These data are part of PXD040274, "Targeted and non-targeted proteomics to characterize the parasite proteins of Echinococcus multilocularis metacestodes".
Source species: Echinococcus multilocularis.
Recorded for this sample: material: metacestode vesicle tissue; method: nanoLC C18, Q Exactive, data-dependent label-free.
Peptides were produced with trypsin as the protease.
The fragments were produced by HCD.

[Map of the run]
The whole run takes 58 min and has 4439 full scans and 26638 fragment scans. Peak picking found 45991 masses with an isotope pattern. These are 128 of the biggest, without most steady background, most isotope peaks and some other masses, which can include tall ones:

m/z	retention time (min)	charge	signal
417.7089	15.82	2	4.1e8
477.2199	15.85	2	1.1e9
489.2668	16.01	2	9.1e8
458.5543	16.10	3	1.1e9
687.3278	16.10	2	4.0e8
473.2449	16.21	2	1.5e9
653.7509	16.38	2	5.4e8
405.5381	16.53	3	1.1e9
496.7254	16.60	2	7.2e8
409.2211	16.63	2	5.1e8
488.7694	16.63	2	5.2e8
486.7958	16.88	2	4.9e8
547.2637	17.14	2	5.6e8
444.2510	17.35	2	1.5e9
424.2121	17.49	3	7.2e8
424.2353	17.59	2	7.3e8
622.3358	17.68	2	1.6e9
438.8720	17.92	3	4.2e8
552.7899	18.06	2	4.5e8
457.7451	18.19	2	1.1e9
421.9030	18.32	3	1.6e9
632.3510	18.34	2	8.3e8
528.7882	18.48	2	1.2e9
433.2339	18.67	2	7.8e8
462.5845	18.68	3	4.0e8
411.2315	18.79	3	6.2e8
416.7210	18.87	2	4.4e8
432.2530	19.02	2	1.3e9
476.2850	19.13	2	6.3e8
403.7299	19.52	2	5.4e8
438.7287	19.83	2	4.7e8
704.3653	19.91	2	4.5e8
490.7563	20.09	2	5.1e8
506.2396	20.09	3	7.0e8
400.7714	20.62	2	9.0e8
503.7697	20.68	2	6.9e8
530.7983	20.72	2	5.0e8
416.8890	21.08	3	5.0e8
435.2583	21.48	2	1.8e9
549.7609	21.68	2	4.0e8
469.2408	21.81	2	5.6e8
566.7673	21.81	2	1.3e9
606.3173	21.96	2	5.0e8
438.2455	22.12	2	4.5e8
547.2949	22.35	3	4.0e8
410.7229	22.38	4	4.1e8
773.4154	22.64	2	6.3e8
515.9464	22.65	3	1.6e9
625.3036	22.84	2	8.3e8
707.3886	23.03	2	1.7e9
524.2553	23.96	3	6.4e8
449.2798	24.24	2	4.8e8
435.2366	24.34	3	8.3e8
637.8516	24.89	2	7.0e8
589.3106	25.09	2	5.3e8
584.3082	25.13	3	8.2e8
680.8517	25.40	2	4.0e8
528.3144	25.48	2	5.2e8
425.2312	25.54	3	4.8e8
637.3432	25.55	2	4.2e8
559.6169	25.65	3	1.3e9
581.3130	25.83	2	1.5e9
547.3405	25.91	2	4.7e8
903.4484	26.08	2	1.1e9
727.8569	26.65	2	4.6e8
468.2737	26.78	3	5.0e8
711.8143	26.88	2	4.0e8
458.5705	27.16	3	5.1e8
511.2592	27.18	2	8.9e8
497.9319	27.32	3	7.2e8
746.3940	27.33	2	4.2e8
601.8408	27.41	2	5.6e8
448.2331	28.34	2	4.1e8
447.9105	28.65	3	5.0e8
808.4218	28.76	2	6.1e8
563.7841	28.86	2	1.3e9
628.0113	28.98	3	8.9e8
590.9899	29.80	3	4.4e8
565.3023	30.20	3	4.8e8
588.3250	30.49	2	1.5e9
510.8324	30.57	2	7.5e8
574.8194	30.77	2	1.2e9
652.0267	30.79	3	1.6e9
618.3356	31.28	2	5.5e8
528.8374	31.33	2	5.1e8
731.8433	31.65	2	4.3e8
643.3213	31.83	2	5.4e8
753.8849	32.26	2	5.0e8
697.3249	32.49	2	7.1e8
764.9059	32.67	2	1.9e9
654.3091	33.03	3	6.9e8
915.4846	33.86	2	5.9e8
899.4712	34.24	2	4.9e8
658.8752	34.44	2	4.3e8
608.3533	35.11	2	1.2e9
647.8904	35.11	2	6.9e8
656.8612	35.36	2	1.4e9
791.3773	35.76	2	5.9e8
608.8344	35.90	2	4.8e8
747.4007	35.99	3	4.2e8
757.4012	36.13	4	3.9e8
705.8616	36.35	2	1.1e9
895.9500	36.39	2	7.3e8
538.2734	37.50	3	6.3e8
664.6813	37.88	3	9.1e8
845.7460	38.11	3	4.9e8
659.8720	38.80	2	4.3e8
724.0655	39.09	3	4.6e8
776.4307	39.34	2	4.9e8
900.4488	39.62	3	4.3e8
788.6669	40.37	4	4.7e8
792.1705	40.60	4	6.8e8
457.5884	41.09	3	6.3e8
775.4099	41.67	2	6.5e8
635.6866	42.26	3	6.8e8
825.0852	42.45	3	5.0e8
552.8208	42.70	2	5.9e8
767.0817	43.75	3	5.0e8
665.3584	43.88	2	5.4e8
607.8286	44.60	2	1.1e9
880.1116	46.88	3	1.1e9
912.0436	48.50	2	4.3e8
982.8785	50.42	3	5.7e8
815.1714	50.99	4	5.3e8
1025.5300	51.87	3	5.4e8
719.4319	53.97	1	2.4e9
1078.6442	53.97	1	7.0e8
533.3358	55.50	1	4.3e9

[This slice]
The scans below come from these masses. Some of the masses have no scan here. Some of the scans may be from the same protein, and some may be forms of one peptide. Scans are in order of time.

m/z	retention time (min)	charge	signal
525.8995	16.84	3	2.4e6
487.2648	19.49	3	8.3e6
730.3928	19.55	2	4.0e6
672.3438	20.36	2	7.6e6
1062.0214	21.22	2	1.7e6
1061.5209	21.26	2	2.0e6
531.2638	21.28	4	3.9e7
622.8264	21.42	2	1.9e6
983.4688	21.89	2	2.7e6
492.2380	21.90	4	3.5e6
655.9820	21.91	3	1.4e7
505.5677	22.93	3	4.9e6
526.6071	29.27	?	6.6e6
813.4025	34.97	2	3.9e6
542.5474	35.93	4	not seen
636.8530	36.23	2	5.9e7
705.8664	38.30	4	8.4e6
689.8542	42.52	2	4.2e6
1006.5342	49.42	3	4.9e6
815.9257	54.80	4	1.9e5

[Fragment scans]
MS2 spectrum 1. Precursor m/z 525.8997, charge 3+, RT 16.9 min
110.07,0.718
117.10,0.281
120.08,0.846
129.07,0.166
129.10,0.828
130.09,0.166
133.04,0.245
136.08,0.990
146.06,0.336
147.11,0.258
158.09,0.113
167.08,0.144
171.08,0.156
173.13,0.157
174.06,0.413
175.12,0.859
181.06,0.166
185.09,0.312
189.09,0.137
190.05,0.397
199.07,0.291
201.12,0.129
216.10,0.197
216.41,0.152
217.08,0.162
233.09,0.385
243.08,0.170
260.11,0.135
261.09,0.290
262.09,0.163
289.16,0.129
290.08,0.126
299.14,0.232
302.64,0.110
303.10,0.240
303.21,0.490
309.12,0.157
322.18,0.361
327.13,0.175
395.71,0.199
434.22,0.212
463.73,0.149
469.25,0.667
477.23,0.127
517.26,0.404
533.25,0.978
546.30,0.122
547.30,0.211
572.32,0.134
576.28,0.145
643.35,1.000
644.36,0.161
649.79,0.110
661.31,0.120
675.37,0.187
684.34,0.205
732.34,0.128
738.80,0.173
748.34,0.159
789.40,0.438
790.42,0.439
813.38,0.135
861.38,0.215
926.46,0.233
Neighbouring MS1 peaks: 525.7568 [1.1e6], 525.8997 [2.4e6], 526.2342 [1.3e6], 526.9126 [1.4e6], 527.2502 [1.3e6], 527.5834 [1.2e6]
Suggested sequence: VC(cam)ETC(cam)HNQLMQR
P(correct): 99%
Peak annotations: 110.07 [imm(H)], 133.04 [imm(C(cam))], 158.09 [y1-NH3+], 175.12 [y1+], 260.11 [b2+], 434.22 [y3+], 463.73 [y7++], 547.30 [y4+], 649.79 [y10-H2O++], 675.37 [y5+], 738.80 [y11++], 789.40 [y6+], 926.46 [y7+]

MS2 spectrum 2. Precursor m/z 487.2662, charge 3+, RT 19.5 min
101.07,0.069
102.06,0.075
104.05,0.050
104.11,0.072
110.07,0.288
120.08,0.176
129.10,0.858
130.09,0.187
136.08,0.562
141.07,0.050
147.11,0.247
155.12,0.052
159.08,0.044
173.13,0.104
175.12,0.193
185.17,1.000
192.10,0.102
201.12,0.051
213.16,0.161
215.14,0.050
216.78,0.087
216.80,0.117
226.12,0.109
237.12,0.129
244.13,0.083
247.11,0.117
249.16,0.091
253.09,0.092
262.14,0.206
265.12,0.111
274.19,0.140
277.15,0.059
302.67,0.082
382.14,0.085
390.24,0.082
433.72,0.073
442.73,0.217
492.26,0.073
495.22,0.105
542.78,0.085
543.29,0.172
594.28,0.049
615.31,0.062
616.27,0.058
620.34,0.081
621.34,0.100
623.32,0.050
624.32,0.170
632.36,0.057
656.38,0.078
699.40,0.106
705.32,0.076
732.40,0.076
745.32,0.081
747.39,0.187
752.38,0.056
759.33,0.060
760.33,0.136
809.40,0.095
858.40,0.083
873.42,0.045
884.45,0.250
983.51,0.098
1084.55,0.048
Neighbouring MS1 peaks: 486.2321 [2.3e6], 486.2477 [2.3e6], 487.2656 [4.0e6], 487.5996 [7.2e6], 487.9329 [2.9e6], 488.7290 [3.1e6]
Suggested sequence: VIYTVHDEIKDK
P(correct): 99%
Peak annotations: 102.06 [imm(E)], 110.07 [imm(H)], 129.10 [y1-H2O+], 130.09 [y1-NH3+], 136.08 [imm(Y)], 147.11 [y1+], 173.13 [int(TV-CO)], 185.17 [a2+], 201.12 [int(TV)], 213.16 [b2+], 237.12 [int(YT-CO)], 244.13 [y2-H2O+], 247.11 [int(YT-H2O)], 249.16 [int(IY-CO)], 253.09 [int(HD)], 262.14 [y2+], 265.12 [int(YT)], 277.15 [int(IY)], 382.14 [int(HDE)], 390.24 [y3+], 433.72 [y7-H2O++], 442.73 [y7++], 492.26 [y8++], 495.22 [int(HDEI)], 542.78 [y9++], 615.31 [y10-H2O++], 624.32 [y10++], 632.36 [y5+], 747.39 [y6+], 884.45 [y7+], 983.51 [y8+]

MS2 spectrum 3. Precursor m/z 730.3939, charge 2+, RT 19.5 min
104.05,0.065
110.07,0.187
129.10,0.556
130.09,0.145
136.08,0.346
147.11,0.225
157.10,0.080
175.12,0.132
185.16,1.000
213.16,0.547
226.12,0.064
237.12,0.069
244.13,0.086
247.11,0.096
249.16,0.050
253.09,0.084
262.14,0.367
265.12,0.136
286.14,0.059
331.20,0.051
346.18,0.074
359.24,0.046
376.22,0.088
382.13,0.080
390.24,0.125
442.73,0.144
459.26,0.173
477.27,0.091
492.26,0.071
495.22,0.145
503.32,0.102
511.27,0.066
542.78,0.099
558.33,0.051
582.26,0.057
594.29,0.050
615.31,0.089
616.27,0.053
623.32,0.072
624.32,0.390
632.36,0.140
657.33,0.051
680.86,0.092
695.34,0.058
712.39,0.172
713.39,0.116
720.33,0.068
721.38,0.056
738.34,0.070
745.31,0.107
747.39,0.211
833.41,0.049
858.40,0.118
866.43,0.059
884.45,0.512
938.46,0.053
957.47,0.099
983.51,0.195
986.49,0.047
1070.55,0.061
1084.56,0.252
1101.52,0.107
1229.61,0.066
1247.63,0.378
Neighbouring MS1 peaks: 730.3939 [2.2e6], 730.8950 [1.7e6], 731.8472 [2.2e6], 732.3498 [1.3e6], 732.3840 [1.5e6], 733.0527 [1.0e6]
The same neutral mass as scan 2, at another charge and at about the same time. The peaks in common include scan 2's y5+, y6+, y7+, y7++, y8+, y8++, y9++ and y10++.
Suggested sequence: VIYTVHDEIKDK
P(correct): 99%
Peak annotations: 110.07 [imm(H)], 129.10 [y1-H2O+], 130.09 [y1-NH3+], 136.08 [imm(Y)], 147.11 [y1+], 185.16 [a2+], 213.16 [b2+], 237.12 [int(YT-CO)], 244.13 [y2-H2O+], 247.11 [int(YT-H2O)], 253.09 [int(HD)], 262.14 [y2+], 265.12 [int(YT)], 376.22 [b3+], 382.13 [int(HDE)], 390.24 [y3+], 442.73 [y7++], 459.26 [b4-H2O+], 477.27 [b4+], 492.26 [y8++], 495.22 [int(HDEI)], 503.32 [y4+], 542.78 [y9++], 558.33 [b5-H2O+], 615.31 [y10-H2O++], 624.32 [y10++], 632.36 [y5+], 680.86 [y11++], 747.39 [y6+], 866.43 [y7-H2O+], 884.45 [y7+], 957.47 [b8+], 983.51 [y8+], 1070.55 [b9+], 1084.56 [y9+], 1229.61 [y10-H2O+], 1247.63 [y10+]

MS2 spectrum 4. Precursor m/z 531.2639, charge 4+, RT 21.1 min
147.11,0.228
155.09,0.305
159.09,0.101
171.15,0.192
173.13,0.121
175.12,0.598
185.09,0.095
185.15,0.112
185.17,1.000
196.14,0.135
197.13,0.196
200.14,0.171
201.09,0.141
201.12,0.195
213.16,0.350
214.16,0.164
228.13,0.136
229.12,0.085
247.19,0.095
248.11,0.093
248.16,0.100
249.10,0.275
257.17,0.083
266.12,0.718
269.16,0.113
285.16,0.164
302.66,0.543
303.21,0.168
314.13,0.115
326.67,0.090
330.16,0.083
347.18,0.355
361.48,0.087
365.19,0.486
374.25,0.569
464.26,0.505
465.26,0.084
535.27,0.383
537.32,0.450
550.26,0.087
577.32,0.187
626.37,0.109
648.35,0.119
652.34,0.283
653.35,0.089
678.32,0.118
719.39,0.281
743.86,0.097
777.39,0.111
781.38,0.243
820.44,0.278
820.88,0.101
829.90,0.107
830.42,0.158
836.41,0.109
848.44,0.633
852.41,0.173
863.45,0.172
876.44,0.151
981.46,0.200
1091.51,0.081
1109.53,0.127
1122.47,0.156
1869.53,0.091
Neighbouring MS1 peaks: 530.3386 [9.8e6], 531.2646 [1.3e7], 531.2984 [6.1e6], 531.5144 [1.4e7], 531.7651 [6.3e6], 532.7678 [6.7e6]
Suggested sequence: HQVVPSEVHQEAEDYAKR
P(correct): 99%
Peak annotations: 175.12 [y1+], 185.09 [int(PS)], 197.13 [int(VP)], 200.14 [int(AK)], 201.09 [int(EA)], 201.12 [int(EV-CO)], 228.13 [int(QV)], 229.12 [int(EV)], 248.11 [b2-H2O+], 249.10 [b2-NH3+], 266.12 [b2+], 269.16 [y4++], 303.21 [y2+], 314.13 [int(PSE)], 326.67 [y5++], 347.18 [b3-H2O+], 365.19 [b3+], 374.25 [y3+], 464.26 [b4+], 537.32 [y4+], 550.26 [int(PSEVH)], 648.35 [b6+], 652.34 [y5+], 678.32 [int(PSEVHQ)], 777.39 [b7+], 781.38 [y6+], 820.88 [y14-H2O++], 829.90 [y14++], 852.41 [y7+], 876.44 [b8+], 981.46 [y8+], 1091.51 [y9-H2O+], 1109.53 [y9+]

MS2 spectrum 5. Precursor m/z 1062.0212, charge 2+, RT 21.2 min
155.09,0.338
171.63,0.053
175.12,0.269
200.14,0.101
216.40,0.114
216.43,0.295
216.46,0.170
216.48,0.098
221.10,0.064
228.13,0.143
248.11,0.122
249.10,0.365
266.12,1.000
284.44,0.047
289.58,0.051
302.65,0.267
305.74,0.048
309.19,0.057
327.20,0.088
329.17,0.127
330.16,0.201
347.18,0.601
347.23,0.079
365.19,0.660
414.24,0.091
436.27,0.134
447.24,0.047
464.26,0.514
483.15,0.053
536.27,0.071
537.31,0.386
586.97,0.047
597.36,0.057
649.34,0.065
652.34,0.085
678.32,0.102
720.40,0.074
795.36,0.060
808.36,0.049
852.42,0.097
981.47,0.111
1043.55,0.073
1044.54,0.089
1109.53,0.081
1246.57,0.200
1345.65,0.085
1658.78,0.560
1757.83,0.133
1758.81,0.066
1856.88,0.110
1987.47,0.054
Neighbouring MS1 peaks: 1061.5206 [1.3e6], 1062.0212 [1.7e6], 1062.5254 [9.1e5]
Suggested sequence: HQVVPSEVHQEAEDYAKR picked at isotope +1
P(correct): 98%
Peak annotations: 175.12 [y1+], 200.14 [int(AK)], 228.13 [int(QV)], 248.11 [b2-H2O+], 249.10 [b2-NH3+], 266.12 [b2+], 327.20 [int(QVV)], 347.18 [b3-H2O+], 365.19 [b3+], 436.27 [a4+], 447.24 [b4-NH3+], 464.26 [b4+], 537.31 [y4+], 652.34 [y5+], 678.32 [int(PSEVHQ)], 852.42 [y7+], 981.47 [y8+], 1109.53 [y9+], 1246.57 [y10+], 1345.65 [y11+], 1658.78 [y14+], 1757.83 [y15+], 1856.88 [y16+]

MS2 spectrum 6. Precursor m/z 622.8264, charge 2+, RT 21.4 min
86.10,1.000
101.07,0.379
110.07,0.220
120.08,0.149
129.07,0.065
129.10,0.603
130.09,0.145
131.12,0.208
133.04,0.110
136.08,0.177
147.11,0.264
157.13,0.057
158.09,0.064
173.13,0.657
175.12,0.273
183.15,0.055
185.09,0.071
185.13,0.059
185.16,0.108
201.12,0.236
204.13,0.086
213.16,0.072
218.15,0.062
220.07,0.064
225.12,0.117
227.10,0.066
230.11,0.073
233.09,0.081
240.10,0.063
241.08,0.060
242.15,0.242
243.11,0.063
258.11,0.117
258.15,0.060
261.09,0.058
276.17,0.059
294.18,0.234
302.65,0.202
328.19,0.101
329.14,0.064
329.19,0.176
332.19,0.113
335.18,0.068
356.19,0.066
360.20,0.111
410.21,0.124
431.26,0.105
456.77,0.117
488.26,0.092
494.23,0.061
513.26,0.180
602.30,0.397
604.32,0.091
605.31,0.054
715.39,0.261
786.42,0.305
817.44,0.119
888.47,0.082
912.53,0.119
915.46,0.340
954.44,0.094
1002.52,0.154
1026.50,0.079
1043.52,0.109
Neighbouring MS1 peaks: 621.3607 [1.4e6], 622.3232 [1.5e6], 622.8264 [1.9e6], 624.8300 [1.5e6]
Suggested sequence: SLQEAINQANR picked at isotope +1
P(correct): 99%
Peak annotations: 86.10 [imm(L/I)], 101.07 [imm(Q)], 157.13 [int(AI-CO)], 158.09 [y1-NH3+], 173.13 [a2+], 175.12 [y1+], 185.13 [int(AI)], 201.12 [b2+], 230.11 [int(QE-CO)], 240.10 [int(QE-H2O)], 242.15 [int(LQ)], 243.11 [int(NQ)], 258.11 [int(QE)], 329.14 [int(QEA)], 356.19 [int(INQ)], 360.20 [y3+], 488.26 [y4+], 513.26 [y9-H2O++], 602.30 [y5+], 715.39 [y6+], 786.42 [y7+], 915.46 [y8+], 1026.50 [y9-NH3+], 1043.52 [y9+]

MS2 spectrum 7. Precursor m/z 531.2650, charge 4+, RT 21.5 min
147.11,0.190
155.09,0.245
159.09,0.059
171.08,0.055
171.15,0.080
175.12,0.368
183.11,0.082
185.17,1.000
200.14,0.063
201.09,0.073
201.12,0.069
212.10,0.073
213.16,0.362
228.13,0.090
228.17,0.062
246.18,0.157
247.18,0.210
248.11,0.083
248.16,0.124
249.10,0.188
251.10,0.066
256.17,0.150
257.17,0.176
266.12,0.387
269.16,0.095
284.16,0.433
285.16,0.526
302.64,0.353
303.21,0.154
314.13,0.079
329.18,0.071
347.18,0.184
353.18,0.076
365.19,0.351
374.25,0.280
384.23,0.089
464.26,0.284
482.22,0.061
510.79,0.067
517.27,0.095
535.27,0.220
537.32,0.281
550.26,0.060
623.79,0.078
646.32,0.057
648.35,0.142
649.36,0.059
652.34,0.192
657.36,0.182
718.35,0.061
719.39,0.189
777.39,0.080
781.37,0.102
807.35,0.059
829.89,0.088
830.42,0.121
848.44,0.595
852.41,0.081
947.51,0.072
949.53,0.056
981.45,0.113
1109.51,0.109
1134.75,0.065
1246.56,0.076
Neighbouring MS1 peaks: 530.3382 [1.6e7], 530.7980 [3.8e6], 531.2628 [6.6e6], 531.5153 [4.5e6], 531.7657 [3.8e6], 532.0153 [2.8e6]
Same precursor as scan 4 and at about the same time. Shared peaks include that scan's y3+, y4+, y4++, y5+, y6+, y7+, y8+ and y14++.
Suggested sequence: HQVVPSEVHQEAEDYAKR
P(correct): 99%
Peak annotations: 175.12 [y1+], 248.11 [b2-H2O+], 249.10 [b2-NH3+], 266.12 [b2+], 269.16 [y4++], 284.16 [int(VPS)], 303.21 [y2+], 314.13 [int(PSE)], 347.18 [b3-H2O+], 365.19 [b3+], 374.25 [y3+], 464.26 [b4+], 537.32 [y4+], 550.26 [int(PSEVH)], 623.79 [y10++], 648.35 [b6+], 652.34 [y5+], 777.39 [b7+], 781.37 [y6+], 829.89 [y14++], 852.41 [y7+], 981.45 [y8+], 1109.51 [y9+], 1246.56 [y10+]

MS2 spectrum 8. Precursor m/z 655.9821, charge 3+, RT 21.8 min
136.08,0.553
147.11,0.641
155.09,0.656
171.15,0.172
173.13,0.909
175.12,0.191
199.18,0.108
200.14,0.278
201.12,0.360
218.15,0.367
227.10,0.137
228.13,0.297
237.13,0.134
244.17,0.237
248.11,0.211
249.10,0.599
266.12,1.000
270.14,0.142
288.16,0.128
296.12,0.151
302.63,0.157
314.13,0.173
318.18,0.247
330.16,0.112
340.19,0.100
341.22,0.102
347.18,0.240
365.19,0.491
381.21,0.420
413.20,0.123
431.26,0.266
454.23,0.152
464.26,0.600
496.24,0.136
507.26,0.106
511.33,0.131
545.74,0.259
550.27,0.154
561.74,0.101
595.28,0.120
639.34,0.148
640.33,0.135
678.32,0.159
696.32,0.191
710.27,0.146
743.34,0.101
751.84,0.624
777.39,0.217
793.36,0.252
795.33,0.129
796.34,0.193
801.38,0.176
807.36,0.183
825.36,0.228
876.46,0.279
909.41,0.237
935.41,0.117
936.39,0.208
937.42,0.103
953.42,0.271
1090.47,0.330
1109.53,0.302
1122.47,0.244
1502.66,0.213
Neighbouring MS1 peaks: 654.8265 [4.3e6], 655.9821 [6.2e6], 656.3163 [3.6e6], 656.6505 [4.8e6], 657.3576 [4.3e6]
Compared with scan 4, the neutral mass is about 156.10 Da lighter. Recurring here: scan 4's b2+, b3+, b4+, b7+ and b8+. Shifted by that mass: scan 4's y2+ to 147.11 (y1+ here), y3+ to 218.15 (y2+ here), y4+ to 381.21 (y3+ here), y5+ to 496.24 (y4+ here), y7+ to 696.32 (y6+ here).
Suggested sequence: HQVVPSEVHQEAEDYAK
P(correct): 99%
Peak annotations: 136.08 [imm(Y)], 147.11 [y1+], 200.14 [y2-H2O+], 201.12 [y2-NH3+], 218.15 [y2+], 228.13 [int(QV)], 237.13 [int(VH)], 248.11 [b2-H2O+], 249.10 [b2-NH3+], 266.12 [b2+], 296.12 [int(PSE-H2O)], 314.13 [int(PSE)], 347.18 [b3-H2O+], 365.19 [b3+], 381.21 [y3+], 413.20 [int(VPSE)], 464.26 [b4+], 496.24 [y4+], 507.26 [b9++], 545.74 [y9++], 595.28 [y10++], 678.32 [int(PSEVHQ)], 696.32 [y6+], 743.34 [y13-NH3++], 751.84 [y13++], 777.39 [b7+], 793.36 [b14++], 801.38 [y14++], 825.36 [y7+], 876.46 [b8+], 935.41 [y8-H2O+], 936.39 [y8-NH3+], 953.42 [y8+], 1090.47 [y9+], 1502.66 [y13+]

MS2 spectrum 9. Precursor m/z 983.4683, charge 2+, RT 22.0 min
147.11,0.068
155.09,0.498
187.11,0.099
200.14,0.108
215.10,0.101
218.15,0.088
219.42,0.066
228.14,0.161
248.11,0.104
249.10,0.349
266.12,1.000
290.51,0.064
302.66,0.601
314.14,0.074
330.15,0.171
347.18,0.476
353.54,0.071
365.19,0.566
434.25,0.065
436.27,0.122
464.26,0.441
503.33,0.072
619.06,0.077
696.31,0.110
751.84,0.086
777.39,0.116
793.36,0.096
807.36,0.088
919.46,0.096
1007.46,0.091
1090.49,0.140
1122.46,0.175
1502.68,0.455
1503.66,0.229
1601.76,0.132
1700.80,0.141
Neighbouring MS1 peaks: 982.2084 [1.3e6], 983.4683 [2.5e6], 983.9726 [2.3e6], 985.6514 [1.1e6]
The same neutral mass as scan 8, at another charge and at about the same time. Recurring here: scan 8's b7+, b14++, y1+, y2+, y6+, y9+, y13+ and y13++.
Suggested sequence: HQVVPSEVHQEAEDYAK
P(correct): 99%
Peak annotations: 147.11 [y1+], 200.14 [y2-H2O+], 218.15 [y2+], 228.14 [int(QV)], 248.11 [b2-H2O+], 249.10 [b2-NH3+], 266.12 [b2+], 347.18 [b3-H2O+], 365.19 [b3+], 436.27 [a4+], 464.26 [b4+], 696.31 [y6+], 751.84 [y13++], 777.39 [b7+], 793.36 [b14++], 807.36 [y7-H2O+], 1090.49 [y9+], 1502.68 [y13+], 1601.76 [y14+], 1700.80 [y15+]

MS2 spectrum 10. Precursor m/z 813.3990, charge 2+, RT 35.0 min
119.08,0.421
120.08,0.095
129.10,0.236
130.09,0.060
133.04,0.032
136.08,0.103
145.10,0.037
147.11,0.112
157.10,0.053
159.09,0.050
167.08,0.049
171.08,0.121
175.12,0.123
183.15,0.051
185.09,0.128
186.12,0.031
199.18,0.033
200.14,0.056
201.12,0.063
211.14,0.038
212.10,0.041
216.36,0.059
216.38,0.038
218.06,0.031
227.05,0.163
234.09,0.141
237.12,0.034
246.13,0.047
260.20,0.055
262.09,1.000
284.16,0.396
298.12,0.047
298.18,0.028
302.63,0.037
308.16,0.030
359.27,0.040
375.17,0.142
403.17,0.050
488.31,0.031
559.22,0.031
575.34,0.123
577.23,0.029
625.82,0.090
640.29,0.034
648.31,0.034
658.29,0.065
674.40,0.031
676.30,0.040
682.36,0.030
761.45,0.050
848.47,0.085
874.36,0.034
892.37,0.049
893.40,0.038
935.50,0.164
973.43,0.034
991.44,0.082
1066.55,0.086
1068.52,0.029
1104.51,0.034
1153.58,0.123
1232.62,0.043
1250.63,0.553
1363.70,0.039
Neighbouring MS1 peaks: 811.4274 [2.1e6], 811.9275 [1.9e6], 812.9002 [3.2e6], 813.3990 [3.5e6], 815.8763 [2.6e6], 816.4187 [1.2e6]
Suggested sequence: TC(cam)LPSMSSSVSEVLK picked at isotope +1
P(correct): 99%
Peak annotations: 129.10 [y1-H2O+], 130.09 [y1-NH3+], 133.04 [imm(C(cam))], 147.11 [y1+], 157.10 [int(PS-CO)], 167.08 [int(PS-H2O)], 183.15 [int(LP-CO)], 185.09 [int(PS)], 211.14 [int(LP)], 234.09 [a2+], 260.20 [y2+], 262.09 [b2+], 298.18 [int(LPS)], 359.27 [y3+], 375.17 [b3+], 488.31 [y4+], 575.34 [y5+], 577.23 [int(PSMSSS)], 625.82 [y12++], 674.40 [y6+], 682.36 [y13++], 761.45 [y7+], 848.47 [y8+], 935.50 [y9+], 1066.55 [y10+], 1153.58 [y11+], 1232.62 [y12-H2O+], 1250.63 [y12+]

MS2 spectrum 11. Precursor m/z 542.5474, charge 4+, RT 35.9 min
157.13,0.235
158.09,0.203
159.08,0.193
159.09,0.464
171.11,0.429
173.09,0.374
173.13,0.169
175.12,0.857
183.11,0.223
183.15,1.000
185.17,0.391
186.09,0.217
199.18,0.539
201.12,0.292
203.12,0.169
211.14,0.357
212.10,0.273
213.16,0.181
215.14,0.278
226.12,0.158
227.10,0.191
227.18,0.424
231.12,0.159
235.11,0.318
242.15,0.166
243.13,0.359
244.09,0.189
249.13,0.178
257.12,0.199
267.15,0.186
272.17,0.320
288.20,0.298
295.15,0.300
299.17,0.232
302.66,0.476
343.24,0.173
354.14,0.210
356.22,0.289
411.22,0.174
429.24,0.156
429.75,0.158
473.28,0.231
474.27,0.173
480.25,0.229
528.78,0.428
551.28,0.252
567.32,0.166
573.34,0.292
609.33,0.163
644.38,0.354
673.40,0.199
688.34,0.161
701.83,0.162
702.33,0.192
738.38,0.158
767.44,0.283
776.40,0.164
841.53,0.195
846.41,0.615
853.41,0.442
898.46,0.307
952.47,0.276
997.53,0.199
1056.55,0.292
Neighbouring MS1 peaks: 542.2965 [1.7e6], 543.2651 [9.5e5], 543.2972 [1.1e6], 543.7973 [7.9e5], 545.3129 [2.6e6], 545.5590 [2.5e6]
Suggested sequence: LGIKEPEMVIPISAHAAFDK picked at isotope +1
P(correct): 90%
Peak annotations: 171.11 [b2+], 480.25 [y4+], 528.78 [y10++], 551.28 [y5+], 688.34 [y6+], 767.44 [b7+], 846.41 [y8+], 898.46 [b8+], 997.53 [b9+], 1056.55 [y10+]

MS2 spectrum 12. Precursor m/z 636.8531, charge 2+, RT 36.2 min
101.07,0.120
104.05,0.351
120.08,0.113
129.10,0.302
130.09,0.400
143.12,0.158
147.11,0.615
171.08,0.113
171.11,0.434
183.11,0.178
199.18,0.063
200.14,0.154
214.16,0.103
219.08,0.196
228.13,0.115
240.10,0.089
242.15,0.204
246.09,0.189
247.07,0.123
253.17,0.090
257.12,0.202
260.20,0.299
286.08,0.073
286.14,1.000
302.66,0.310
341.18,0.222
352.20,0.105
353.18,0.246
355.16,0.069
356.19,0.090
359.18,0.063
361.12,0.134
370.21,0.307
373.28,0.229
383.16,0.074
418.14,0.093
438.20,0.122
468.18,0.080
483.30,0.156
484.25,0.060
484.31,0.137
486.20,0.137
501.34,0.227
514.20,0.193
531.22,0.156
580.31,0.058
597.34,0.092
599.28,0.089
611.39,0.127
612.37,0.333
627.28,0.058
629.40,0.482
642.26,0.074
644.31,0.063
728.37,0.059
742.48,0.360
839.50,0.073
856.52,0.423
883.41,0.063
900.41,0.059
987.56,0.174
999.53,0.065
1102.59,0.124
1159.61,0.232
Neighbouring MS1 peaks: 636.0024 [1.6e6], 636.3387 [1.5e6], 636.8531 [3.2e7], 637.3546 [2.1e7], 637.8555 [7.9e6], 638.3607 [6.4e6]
Suggested sequence: LGDMNIQQLIK
P(correct): 99%
Peak annotations: 101.07 [imm(Q)], 104.05 [imm(M)], 129.10 [y1-H2O+], 130.09 [y1-NH3+], 143.12 [a2+], 147.11 [y1+], 171.11 [b2+], 200.14 [int(NI-CO)], 214.16 [int(IQ-CO)], 219.08 [int(DM-CO)], 228.13 [int(NI)], 242.15 [int(IQ)], 246.09 [int(MN)], 247.07 [int(DM)], 257.12 [int(QQ)], 260.20 [y2+], 286.14 [b3+], 356.19 [int(NIQ)], 361.12 [int(DMN)], 370.21 [int(IQQ)], 373.28 [y3+], 418.14 [int(GDMN)], 483.30 [int(IQQL)], 484.31 [y4-NH3+], 501.34 [y4+], 514.20 [b5-NH3+], 531.22 [b5+], 580.31 [y10++], 612.37 [y5-NH3+], 627.28 [b6-NH3+], 629.40 [y5+], 742.48 [y6+], 839.50 [y7-NH3+], 856.52 [y7+], 987.56 [y8+], 1102.59 [y9+], 1159.61 [y10+]

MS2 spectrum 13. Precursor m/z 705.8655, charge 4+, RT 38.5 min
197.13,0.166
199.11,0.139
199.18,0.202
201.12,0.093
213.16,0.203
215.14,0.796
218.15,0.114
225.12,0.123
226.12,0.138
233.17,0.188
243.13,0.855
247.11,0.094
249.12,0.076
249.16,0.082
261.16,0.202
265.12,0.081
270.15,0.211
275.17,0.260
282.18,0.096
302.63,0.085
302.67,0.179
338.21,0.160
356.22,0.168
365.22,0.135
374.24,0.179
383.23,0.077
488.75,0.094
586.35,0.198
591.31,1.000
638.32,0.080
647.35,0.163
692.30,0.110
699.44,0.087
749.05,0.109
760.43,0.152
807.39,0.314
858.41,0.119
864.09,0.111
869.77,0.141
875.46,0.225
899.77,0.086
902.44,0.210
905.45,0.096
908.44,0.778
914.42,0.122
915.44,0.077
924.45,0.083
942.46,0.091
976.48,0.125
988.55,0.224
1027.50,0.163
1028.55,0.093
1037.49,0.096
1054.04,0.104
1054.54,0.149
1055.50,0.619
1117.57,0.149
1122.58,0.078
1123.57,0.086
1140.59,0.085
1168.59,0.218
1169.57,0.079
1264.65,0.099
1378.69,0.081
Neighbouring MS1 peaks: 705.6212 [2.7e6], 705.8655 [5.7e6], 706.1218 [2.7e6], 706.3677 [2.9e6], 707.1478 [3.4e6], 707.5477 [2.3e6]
Suggested sequence: VIYTVHDEIKDKNFELDLSWVGAK picked at isotope +1
P(correct): 55%
Alternatives: VIYTVHDEIKDKN(deam)FELDLSWVGAK (confidence 35%)
Either deamidation, or the instrument picked a heavier isotope.
Peak annotations for the first candidate: 201.12 [y2-NH3+], 213.16 [b2+], 218.15 [y2+], 275.17 [y3+], 374.24 [y4+], 591.31 [b10-NH3++], 647.35 [y6+], 760.43 [y7+], 869.77 [y22+++], 875.46 [y8+], 988.55 [y9+], 1054.04 [y18++], 1054.54 [y18++ isotope], 1117.57 [y10+], 1122.58 [y19++], 1264.65 [y11+], 1378.69 [y12+]

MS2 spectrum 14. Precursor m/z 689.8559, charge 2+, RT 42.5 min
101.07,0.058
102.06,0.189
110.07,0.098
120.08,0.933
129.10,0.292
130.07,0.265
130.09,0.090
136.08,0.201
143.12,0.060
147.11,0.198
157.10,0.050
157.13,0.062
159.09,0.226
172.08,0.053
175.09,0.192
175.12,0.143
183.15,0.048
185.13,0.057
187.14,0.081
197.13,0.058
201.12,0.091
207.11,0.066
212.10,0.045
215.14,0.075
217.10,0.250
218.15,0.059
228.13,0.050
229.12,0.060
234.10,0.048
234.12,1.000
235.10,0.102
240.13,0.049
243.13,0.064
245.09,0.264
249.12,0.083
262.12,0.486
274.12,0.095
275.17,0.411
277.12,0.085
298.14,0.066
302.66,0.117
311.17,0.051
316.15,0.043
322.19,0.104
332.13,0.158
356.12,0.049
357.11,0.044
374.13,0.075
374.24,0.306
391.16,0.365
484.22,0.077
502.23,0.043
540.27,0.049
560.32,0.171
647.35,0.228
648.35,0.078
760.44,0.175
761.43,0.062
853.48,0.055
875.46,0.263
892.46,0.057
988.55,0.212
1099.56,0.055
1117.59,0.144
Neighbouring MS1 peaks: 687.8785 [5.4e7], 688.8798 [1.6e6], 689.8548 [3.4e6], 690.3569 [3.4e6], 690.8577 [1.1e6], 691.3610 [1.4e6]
Suggested sequence: NFELDLSWVGAK
P(correct): 99%
Peak annotations: 102.06 [imm(E)], 120.08 [imm(F)], 129.10 [y1-H2O+], 130.09 [y1-NH3+], 147.11 [y1+], 157.10 [int(VG)], 159.09 [imm(W)], 201.12 [y2-NH3+], 215.14 [int(EL-CO)], 218.15 [y2+], 228.13 [int(VGA)], 229.12 [int(LD)], 234.12 [a2+], 243.13 [int(EL)], 245.09 [b2-NH3+], 249.12 [int(FE-CO)], 262.12 [b2+], 274.12 [int(SW)], 275.17 [y3+], 277.12 [int(FE)], 298.14 [int(DLS-H2O)], 316.15 [int(DLS)], 374.13 [b3-NH3+], 374.24 [y4+], 391.16 [b3+], 502.23 [int(DLSW)], 560.32 [y5+], 647.35 [y6+], 760.44 [y7+], 875.46 [y8+], 988.55 [y9+], 1117.59 [y10+]

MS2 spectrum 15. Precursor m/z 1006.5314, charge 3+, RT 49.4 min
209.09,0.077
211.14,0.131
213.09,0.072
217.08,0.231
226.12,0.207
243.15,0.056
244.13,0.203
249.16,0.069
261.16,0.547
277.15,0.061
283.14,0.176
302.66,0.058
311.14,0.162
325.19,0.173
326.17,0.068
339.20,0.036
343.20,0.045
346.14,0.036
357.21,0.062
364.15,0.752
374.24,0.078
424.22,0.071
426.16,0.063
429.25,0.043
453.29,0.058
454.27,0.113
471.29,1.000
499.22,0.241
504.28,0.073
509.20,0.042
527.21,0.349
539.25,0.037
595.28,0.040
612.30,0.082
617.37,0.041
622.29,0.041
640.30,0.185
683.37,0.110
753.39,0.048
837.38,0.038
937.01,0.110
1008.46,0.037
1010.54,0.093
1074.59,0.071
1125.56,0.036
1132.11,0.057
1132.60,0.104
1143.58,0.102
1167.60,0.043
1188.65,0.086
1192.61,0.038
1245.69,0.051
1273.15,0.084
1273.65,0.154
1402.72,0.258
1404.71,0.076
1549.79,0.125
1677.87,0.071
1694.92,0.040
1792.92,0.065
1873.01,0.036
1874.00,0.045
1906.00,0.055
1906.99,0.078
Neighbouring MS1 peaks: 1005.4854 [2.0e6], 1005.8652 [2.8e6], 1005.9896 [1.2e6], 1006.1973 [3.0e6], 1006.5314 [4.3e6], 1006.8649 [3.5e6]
Suggested sequence: unassigned

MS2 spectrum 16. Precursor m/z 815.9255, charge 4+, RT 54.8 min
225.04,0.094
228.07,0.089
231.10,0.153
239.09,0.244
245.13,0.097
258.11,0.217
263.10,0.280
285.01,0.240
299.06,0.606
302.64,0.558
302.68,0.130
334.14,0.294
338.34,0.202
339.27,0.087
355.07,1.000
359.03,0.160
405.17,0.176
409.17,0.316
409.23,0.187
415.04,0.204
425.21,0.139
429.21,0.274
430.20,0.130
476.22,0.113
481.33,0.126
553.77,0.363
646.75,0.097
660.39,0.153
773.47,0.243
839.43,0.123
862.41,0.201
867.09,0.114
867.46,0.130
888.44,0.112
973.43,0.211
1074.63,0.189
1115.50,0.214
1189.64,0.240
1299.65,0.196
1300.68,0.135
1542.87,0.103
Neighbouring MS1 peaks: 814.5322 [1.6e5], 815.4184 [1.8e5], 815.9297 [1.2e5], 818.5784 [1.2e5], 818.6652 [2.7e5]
Suggested sequence: no reliable match

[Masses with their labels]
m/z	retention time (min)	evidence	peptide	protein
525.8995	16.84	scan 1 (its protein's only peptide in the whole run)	VC(cam)ETC(cam)HNQLMQR	RUN and FYVE domain containing protein 2 (A0A068Y9V2) (rests on one peptide)
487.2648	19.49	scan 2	VIYTVHDEIKDK	Proteasome subunit alpha type (A0A087W0U1)
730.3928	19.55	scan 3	VIYTVHDEIKDK	Proteasome subunit alpha type (A0A087W0U1)
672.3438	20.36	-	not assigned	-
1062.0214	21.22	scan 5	HQVVPSEVHQEAEDYAKR picked at isotope +1	Proteasome subunit alpha type (A0A087W0U1)
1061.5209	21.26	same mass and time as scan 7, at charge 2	HQVVPSEVHQEAEDYAKR	Proteasome subunit alpha type (A0A087W0U1)
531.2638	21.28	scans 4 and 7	HQVVPSEVHQEAEDYAKR	Proteasome subunit alpha type (A0A087W0U1)
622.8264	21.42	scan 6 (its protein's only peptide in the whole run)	SLQEAINQANR picked at isotope +1	RUN and FYVE domain containing protein 2 (A0A068Y9V2) (rests on one peptide)
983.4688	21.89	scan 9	HQVVPSEVHQEAEDYAK	Proteasome subunit alpha type (A0A087W0U1)
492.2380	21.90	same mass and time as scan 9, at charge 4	HQVVPSEVHQEAEDYAK	Proteasome subunit alpha type (A0A087W0U1)
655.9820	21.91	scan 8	HQVVPSEVHQEAEDYAK	Proteasome subunit alpha type (A0A087W0U1)
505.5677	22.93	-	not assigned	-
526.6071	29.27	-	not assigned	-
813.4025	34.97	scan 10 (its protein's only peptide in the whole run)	TC(cam)LPSMSSSVSEVLK picked at isotope +1	sphinganine-1-phosphate aldolase (A0A068Y9K9) (rests on one peptide)
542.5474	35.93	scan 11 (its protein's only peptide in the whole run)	LGIKEPEMVIPISAHAAFDK picked at isotope +1	sphinganine-1-phosphate aldolase (A0A068Y9K9) (rests on one peptide)
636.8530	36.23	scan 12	LGDMNIQQLIK	Proteasome subunit alpha type (A0A087W0U1)
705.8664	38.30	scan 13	VIYTVHDEIKDKNFELDLSWVGAK picked at isotope +1 (uncertain)	Proteasome subunit alpha type (A0A087W0U1)
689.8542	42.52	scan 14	NFELDLSWVGAK	Proteasome subunit alpha type (A0A087W0U1)
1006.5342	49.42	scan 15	not assigned	-
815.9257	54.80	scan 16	not assigned	-

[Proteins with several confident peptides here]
- Scans 1 and 6: 2 peptides of RUN and FYVE domain containing protein 2 (A0A068Y9V2). These scans cover residues 436-446 and 598-609 of its 613 residues.
- Scans 2, 3, 4, 5, 7, 8, 9, 12, 13 and 14: 6 peptides of Proteasome subunit alpha type (EmuJ_000196100, A0A087W0U1). These scans cover residues 181-191, 196-219 and 224-241 of its 256 residues.
- Scans 10 and 11: 2 peptides of sphinganine-1-phosphate aldolase (A0A068Y9K9). These scans cover residues 94-108 and 209-228 of its 543 residues.